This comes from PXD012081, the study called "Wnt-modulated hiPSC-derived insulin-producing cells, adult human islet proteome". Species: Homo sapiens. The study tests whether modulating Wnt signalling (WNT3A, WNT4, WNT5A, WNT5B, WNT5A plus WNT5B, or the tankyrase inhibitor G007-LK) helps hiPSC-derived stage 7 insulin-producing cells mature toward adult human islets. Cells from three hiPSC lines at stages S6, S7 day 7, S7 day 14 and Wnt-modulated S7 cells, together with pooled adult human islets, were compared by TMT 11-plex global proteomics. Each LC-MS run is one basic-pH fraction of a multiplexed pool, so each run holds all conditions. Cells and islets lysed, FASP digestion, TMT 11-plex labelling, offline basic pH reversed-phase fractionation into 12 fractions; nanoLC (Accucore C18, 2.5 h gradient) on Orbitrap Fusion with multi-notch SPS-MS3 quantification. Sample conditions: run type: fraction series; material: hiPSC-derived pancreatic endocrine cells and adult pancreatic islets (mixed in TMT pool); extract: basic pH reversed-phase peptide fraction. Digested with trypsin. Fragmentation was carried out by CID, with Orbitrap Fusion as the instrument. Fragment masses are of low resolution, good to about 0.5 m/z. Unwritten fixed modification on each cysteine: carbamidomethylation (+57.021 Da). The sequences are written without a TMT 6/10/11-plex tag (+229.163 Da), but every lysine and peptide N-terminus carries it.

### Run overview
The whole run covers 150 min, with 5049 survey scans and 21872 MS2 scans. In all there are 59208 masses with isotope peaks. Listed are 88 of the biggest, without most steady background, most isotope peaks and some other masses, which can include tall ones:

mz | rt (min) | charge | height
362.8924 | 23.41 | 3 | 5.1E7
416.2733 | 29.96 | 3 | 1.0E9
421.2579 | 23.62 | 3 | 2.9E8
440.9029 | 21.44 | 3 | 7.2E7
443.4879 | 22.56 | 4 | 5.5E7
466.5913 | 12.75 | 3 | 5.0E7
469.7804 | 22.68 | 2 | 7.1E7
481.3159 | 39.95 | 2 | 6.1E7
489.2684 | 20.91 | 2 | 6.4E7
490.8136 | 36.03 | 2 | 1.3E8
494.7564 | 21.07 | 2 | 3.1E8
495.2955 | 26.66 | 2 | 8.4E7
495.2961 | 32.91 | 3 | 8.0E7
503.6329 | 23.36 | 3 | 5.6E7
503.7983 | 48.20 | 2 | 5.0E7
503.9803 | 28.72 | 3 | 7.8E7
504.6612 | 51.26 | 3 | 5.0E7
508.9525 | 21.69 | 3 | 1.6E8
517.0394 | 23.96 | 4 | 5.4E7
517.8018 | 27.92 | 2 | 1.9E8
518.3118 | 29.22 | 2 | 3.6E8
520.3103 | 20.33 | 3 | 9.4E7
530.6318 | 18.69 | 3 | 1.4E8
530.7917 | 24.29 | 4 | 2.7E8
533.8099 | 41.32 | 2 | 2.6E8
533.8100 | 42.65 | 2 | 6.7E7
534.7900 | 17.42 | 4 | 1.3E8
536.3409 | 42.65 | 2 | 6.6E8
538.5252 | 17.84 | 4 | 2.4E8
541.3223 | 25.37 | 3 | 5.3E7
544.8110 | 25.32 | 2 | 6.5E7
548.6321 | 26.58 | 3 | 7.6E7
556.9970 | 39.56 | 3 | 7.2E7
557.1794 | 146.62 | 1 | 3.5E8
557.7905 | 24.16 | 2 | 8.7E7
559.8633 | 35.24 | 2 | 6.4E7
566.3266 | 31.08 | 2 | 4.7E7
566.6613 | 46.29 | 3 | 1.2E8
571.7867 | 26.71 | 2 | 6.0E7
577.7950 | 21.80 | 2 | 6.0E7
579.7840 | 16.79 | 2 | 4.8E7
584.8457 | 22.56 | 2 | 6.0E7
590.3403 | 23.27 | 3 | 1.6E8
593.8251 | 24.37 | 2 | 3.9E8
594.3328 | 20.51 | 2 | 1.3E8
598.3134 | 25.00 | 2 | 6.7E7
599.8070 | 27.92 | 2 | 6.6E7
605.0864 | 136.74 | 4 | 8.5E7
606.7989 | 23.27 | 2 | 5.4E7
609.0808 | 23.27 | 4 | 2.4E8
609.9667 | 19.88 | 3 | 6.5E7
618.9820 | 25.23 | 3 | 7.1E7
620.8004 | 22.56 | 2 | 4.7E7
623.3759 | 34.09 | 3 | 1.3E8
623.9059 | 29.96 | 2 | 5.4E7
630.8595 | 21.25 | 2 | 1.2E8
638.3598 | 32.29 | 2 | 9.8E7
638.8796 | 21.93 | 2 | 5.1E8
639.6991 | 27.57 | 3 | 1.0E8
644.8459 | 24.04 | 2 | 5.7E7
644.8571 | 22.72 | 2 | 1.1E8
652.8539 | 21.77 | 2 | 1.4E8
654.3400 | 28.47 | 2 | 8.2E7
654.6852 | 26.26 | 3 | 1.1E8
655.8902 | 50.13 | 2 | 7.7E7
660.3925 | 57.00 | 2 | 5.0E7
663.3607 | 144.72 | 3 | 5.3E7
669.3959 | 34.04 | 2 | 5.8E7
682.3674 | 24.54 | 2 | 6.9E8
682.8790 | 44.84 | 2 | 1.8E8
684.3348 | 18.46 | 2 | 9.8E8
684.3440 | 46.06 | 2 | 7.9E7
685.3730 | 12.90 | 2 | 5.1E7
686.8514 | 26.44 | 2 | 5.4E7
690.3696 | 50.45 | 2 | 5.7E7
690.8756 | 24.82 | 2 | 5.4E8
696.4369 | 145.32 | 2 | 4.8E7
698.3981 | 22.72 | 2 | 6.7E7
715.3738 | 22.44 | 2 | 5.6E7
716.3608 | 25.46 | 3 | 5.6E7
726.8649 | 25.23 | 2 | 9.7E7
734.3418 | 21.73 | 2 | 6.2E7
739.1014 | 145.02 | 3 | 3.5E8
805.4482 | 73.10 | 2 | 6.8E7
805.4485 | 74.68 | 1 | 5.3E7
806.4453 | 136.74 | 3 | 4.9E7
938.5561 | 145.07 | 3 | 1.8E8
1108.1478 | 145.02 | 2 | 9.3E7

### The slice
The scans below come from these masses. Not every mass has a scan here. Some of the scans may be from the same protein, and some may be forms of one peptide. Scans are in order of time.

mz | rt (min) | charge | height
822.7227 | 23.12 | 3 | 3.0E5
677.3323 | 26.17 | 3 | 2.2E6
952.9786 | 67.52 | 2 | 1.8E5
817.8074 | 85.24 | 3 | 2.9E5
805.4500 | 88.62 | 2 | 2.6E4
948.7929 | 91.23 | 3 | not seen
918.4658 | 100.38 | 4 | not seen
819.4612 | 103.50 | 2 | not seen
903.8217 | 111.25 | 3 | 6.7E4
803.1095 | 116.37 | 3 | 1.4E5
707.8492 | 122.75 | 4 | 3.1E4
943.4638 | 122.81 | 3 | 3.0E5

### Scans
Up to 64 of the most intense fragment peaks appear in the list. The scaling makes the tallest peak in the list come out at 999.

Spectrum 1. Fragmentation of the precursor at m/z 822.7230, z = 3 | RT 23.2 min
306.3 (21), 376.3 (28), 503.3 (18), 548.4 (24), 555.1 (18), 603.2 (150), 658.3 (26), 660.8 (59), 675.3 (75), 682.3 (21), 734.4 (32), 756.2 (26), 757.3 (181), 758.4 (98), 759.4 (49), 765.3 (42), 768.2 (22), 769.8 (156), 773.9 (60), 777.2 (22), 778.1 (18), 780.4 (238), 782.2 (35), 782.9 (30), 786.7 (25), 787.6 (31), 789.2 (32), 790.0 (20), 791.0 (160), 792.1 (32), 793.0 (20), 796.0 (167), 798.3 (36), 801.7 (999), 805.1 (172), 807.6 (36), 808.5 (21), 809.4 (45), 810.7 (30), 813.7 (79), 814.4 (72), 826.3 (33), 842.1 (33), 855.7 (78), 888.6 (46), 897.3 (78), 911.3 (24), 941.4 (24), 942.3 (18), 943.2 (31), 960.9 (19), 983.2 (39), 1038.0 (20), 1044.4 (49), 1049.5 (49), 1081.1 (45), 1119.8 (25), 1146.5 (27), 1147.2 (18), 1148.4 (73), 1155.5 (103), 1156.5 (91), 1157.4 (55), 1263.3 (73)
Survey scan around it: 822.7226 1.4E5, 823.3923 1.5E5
Sequence: ENQGPAPQGM[+15.9949]IM[+15.9949]GHPPQEMR
Confidence: 0.90
Fragment ions: 757.3 y6; 1081.1 b18²⁺; 809.4 b6-NH3; 826.3 b6; 658.3 b4; 306.3 y2

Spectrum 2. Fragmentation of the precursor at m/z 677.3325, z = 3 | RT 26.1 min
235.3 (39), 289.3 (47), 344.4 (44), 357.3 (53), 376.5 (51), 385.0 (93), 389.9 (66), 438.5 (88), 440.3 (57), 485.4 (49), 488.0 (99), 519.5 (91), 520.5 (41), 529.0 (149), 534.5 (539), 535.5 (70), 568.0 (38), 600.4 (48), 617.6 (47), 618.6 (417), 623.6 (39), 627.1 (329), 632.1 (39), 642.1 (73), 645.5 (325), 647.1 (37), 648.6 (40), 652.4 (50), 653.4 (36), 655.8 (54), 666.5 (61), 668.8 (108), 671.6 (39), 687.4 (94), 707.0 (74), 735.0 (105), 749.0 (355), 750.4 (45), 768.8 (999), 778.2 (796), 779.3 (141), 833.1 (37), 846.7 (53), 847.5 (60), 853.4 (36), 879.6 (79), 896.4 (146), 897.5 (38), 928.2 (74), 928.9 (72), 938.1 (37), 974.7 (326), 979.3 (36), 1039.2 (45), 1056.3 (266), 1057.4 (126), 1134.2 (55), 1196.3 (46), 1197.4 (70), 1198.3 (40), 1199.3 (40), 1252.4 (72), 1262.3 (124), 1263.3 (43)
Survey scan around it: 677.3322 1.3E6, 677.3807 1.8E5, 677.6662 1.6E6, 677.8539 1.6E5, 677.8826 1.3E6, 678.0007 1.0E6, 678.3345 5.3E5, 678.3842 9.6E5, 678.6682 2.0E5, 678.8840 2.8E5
Sequence: DSSVCPVCQPHPVYR
Confidence: 0.99
Fragment ions: 768.8 y6; 778.2 b5; 534.5 y4; 618.6 b4; 749.0 b11²⁺; 627.1 y10²⁺; 974.7 b7; 529.0 y8²⁺; 896.4 y7; 779.3 b5 M+1; 488.0 b7²⁺; 385.0 y6²⁺; 519.5 b3; 438.5 b6²⁺; 707.0 y11²⁺; 928.9 b14²⁺; 535.5 y4 M+1; 600.4 b4-H2O; 520.5 b3 M+1; 632.1 b9²⁺; 568.0 b8²⁺; 897.5 y7 M+1

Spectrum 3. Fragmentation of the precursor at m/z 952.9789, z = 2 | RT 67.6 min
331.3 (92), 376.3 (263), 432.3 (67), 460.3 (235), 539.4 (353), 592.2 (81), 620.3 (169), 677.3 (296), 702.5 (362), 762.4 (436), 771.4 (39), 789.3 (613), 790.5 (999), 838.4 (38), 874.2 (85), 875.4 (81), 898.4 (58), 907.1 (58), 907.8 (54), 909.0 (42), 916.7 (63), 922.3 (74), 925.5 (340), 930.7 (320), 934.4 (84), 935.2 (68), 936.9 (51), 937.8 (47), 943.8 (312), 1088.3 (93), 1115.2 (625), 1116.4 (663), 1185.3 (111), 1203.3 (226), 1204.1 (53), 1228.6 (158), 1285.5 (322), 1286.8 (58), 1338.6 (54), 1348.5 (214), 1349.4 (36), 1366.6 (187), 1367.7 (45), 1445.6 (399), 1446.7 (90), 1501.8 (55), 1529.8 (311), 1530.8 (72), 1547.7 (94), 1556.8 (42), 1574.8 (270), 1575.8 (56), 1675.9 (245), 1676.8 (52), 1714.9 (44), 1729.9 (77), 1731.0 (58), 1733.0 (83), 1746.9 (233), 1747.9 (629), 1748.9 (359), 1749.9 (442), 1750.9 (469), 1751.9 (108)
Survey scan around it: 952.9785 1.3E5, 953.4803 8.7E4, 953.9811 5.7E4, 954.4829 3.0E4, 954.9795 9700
Sequence: TECGLYYSYYK
Confidence: 0.99
Fragment ions: 790.5 b5; 1116.4 b7; 1115.2 y6; 789.3 y4; 1445.6 y9; 702.5 y3; 539.4 y2; 1285.5 y8; 943.8 prec-H2O²⁺; 1529.8 b10; 677.3 b4; 1574.8 y10; 376.3 y1; 460.3 b2; 1348.5 b9-H2O; 1366.6 b9; 620.3 b3; 1228.6 y7; 331.3 b1; 1446.7 y9 M+1; 934.4 y5-H2O; 592.2 a3; 1530.8 b10 M+1; 432.3 a2; 1575.8 y10 M+1; 1501.8 a10; 1338.6 a9; 1367.7 b9 M+1; 1556.8 y10-H2O; 771.4 y4-H2O; 1349.4 b9-H2O M+1

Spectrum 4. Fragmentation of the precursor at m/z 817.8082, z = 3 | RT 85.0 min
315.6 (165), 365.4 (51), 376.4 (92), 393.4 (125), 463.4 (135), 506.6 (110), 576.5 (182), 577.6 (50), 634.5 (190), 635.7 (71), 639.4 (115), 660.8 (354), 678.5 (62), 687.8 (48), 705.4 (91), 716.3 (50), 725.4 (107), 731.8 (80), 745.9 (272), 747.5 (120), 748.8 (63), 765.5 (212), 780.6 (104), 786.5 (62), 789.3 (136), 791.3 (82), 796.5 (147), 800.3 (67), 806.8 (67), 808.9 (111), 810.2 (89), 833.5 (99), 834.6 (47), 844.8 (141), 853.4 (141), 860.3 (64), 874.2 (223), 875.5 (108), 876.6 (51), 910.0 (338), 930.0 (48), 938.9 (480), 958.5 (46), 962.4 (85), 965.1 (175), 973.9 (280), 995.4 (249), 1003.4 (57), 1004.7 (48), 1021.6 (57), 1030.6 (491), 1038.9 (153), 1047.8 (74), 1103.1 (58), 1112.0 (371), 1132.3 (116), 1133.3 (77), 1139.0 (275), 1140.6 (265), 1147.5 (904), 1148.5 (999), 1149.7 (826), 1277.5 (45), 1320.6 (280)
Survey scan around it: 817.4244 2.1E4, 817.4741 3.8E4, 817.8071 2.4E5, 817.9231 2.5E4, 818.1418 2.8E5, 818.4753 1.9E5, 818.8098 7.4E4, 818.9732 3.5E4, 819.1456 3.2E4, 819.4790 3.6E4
Sequence: YLQLQQEKEQELSK
Confidence: 0.99
Fragment ions: 1030.6 y13²⁺; 938.9 b11²⁺; 660.8 y7²⁺; 973.9 y12²⁺; 745.9 b8²⁺; 995.4 b12²⁺; 874.2 b10²⁺; 634.5 b3; 576.5 y3; 1038.9 b13²⁺; 853.4 y10²⁺; 789.3 y9²⁺; 463.4 y2; 393.4 b1; 747.5 b4; 875.5 b5; 725.4 y8²⁺; 833.5 y5; 376.4 y1; 705.4 y4; 810.2 b9²⁺; 962.4 y6; 1003.4 b6; 876.6 b5 M+1; 365.4 a1; 577.6 y3 M+1; 834.6 y5 M+1

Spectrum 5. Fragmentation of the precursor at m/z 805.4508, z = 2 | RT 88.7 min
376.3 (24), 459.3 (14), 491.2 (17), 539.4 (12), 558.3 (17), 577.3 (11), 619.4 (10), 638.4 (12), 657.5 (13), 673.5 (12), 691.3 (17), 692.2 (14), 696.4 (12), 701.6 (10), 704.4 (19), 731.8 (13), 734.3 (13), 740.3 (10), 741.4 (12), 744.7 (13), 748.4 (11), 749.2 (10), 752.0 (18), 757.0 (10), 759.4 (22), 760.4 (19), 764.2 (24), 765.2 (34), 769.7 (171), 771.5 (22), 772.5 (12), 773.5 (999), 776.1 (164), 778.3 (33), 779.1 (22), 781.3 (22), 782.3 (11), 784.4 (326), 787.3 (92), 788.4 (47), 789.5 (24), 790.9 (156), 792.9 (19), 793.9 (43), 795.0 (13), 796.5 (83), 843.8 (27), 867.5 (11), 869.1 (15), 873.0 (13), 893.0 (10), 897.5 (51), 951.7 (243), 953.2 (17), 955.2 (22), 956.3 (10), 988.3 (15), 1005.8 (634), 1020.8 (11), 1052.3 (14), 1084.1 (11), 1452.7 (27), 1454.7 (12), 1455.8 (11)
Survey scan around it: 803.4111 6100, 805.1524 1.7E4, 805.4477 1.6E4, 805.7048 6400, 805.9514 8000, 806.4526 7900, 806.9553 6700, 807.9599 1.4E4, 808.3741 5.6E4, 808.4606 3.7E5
Sequence: SAAVVNAIGLYM[+15.9949]R
Confidence: 0.65
Alternatives: none of these (0.35)
Fragment ions: 796.5 prec-H2O²⁺; 771.5 b6; 772.5 b6 M+1

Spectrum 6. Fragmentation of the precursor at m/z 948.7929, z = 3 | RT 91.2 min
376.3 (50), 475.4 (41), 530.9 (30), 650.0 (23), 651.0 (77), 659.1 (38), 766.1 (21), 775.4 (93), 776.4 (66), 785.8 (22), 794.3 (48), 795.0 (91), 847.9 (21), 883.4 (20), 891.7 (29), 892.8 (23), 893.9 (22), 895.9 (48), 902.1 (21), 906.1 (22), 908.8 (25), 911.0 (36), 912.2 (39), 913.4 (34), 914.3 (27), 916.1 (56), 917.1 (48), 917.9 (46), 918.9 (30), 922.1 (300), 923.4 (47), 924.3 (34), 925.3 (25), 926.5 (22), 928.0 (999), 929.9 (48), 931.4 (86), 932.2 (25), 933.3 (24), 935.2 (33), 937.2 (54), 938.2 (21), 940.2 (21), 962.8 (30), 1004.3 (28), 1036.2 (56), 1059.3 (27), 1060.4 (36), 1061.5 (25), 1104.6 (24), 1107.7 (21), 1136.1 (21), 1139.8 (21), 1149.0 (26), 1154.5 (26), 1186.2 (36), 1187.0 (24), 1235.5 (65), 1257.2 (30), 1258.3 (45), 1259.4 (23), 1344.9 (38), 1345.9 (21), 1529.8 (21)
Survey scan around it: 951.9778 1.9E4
Sequence: FCNIM[+15.9949]GSSNGVDQEHFSN[+0.9840]VVK
Confidence: 0.55
Alternatives: FCNIM[+15.9949]GSSN[+0.9840]GVDQEHFSNVVK (0.20); none of these (0.25)
Localization is not certain.
Fragment ions (best match): 795.0 y12²⁺; 376.3 y1; 475.4 y2; 1060.4 y7; 1154.5 y19²⁺; 1061.5 y7 M+1; 1136.1 b18²⁺

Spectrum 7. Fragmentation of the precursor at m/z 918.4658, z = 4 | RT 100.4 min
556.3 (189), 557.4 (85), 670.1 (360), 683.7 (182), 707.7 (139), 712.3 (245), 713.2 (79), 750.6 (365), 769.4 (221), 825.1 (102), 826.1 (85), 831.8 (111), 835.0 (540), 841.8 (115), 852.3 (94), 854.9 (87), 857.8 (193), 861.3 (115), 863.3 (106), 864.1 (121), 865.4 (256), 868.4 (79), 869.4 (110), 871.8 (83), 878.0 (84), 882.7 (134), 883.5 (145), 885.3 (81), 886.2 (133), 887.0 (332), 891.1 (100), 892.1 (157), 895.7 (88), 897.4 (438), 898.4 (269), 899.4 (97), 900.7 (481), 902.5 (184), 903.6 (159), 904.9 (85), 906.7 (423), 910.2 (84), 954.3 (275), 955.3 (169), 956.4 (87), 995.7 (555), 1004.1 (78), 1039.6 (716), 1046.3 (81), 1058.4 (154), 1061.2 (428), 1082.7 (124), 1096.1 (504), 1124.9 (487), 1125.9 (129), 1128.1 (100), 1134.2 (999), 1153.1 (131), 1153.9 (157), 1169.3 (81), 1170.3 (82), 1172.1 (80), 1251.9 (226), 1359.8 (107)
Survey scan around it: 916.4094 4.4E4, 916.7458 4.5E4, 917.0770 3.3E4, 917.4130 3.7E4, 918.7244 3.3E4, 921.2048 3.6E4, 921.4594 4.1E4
Sequence: no confident match

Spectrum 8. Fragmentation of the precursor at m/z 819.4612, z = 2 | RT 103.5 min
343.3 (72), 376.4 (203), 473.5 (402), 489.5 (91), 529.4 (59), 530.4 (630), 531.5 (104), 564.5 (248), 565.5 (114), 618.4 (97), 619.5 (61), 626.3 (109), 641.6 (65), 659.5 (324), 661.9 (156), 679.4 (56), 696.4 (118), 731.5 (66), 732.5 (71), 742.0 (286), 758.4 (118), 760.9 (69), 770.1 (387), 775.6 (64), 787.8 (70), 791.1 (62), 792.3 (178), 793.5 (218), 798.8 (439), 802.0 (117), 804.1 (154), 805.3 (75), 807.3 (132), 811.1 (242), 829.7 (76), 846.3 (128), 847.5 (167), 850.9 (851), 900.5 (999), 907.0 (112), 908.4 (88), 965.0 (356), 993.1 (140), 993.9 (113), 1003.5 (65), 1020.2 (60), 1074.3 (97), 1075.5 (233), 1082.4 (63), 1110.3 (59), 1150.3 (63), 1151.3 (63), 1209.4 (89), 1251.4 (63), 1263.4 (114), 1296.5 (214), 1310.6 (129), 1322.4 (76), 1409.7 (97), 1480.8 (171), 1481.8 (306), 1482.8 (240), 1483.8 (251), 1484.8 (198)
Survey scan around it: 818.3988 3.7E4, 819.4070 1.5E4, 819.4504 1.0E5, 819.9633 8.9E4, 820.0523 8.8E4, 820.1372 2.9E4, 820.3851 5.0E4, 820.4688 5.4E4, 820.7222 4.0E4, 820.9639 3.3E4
Sequence: VTGMIDLDTSK
Confidence: 0.90
Fragment ions: 564.5 y3; 376.4 y1; 792.3 y5; 846.3 b6; 565.5 y3 M+1; 618.4 b4; 731.5 b5; 1003.5 y7-NH3; 775.6 y5-NH3; 679.4 y4

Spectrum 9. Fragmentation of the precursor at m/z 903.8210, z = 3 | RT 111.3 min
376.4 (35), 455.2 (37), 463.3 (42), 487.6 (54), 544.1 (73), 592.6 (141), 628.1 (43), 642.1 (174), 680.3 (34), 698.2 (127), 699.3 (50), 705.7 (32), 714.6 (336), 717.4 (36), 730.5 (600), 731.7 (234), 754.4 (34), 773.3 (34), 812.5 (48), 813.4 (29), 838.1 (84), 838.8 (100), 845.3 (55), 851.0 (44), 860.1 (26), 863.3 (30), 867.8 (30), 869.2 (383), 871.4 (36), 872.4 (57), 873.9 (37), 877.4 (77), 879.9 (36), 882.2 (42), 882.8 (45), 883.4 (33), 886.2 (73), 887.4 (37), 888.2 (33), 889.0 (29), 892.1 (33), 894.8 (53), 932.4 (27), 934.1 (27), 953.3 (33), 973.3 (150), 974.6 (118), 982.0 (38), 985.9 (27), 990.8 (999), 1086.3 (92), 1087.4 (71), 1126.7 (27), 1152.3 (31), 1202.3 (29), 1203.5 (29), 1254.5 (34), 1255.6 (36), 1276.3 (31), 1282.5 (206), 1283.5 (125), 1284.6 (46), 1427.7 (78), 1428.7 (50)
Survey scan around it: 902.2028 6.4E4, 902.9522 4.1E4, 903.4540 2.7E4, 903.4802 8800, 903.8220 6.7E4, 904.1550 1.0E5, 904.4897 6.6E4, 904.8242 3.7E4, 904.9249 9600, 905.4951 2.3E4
Sequence: RESELELPVPGAGGDGADPGLSK
Confidence: 0.99
Fragment ions: 990.8 b18²⁺; 730.5 y5; 869.2 y17²⁺ or b15²⁺; 714.6 y14²⁺; 1282.5 b9; 642.1 b9²⁺; 973.3 y8 or b6; 592.6 y11-H2O²⁺ or b8²⁺; 1283.5 b9 M+1; 1086.3 b7; 1427.7 y14; 1087.4 b7 M+1; 845.3 y6; 1428.7 y14 M+1; 812.5 y16²⁺; 463.3 y2; 754.4 b12²⁺

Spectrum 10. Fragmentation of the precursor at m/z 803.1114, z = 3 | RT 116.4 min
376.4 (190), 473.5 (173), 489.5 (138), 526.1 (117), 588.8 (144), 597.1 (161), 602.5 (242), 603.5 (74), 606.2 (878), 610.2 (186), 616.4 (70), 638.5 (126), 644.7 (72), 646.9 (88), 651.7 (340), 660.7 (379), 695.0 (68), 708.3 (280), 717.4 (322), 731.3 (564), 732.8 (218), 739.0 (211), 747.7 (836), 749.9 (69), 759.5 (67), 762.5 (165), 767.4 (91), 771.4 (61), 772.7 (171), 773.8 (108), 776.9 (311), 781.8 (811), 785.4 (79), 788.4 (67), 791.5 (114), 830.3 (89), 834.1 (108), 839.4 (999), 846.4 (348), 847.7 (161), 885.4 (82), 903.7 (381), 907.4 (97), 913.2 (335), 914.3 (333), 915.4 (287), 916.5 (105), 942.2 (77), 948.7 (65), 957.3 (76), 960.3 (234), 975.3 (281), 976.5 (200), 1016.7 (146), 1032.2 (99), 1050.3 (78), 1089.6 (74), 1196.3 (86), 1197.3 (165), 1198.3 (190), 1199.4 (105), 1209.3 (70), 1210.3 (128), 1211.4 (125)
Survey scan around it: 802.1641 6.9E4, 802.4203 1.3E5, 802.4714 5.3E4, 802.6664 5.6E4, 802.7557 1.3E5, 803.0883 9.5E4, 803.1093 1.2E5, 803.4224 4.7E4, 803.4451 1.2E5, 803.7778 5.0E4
Sequence: DRDVTFSPATIEN[+0.9840]ELIK
Confidence: 0.95
Fragment ions: 839.4 b13²⁺; 781.8 b12²⁺; 731.3 y4; 903.7 b14²⁺; 660.7 b10²⁺; 846.4 y5; 717.4 b11²⁺; 975.3 y6; 602.5 y3; 960.3 b15²⁺; 610.2 b9²⁺; 1016.7 b16²⁺; 489.5 y2; 1032.2 y16²⁺; 1050.3 b7; 957.3 y6-H2O; 603.5 y3 M+1; 616.4 b3

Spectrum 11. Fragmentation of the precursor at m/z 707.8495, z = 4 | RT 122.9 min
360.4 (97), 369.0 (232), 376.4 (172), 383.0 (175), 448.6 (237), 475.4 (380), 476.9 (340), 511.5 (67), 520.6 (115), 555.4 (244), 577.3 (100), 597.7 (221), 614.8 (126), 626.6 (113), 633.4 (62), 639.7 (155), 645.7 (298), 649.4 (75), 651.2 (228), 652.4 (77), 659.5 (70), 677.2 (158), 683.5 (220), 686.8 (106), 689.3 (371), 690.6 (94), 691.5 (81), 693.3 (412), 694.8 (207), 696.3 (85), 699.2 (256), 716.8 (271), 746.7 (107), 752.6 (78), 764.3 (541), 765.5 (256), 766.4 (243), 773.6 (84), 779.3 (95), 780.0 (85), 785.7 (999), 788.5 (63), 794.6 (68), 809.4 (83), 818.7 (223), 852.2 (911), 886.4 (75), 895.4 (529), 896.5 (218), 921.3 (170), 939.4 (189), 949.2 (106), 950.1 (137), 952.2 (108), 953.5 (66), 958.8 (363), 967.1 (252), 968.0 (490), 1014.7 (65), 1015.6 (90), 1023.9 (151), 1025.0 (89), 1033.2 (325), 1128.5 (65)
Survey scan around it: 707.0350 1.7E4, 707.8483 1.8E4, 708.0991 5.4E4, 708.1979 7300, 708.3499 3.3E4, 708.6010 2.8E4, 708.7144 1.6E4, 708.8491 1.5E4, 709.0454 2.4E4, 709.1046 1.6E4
Sequence: FCNIMGSSNGVDQEHFSN[+0.9840]VVK
Confidence: 0.90
Fragment ions: 852.2 y13²⁺; 764.3 b4; 895.4 b5 or y14²⁺; 968.0 y16²⁺; 475.4 y2; 689.3 y4; 476.9 b6²⁺; 1033.2 y17²⁺; 716.8 y10²⁺; 765.5 b4 M+1; 651.2 b3; 626.6 y15³⁺; 652.4 b3 M+1; 649.4 b10²⁺; 886.4 y14-H2O²⁺; 659.5 y9²⁺; 511.5 y11³⁺; 953.5 b15²⁺; 1128.5 b18²⁺

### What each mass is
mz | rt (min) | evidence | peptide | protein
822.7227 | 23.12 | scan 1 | ENQGPAPQGM[+15.9949]IM[+15.9949]GHPPQEMR | WDR33
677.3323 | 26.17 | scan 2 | DSSVCPVCQPHPVYR | TOP3A
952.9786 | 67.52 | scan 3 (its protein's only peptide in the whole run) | TECGLYYSYYK | DPY19L3 (rests on one peptide)
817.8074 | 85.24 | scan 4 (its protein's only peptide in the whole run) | YLQLQQEKEQELSK | GOLIM4 (rests on one peptide)
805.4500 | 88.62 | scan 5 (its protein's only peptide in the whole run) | SAAVVNAIGLYM[+15.9949]R (uncertain) | ARHGEF1, if the peptide is right (rests on one peptide)
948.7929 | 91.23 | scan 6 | FCNIM[+15.9949]GSSNGVDQEHFSN[+0.9840]VVK (uncertain) | TMOD3, if the peptide is right
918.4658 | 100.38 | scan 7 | unlabelled | -
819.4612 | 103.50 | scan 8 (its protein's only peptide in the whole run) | VTGMIDLDTSK | OSBPL2 (rests on one peptide)
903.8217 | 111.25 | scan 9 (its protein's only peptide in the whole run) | RESELELPVPGAGGDGADPGLSK | RBFOX2 (rests on one peptide)
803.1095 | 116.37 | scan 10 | DRDVTFSPATIEN[+0.9840]ELIK | MANF
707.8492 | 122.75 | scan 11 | FCNIMGSSNGVDQEHFSN[+0.9840]VVK | TMOD3
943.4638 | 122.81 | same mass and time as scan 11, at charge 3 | FCNIMGSSNGVDQEHFSN[+0.9840]VVK | TMOD3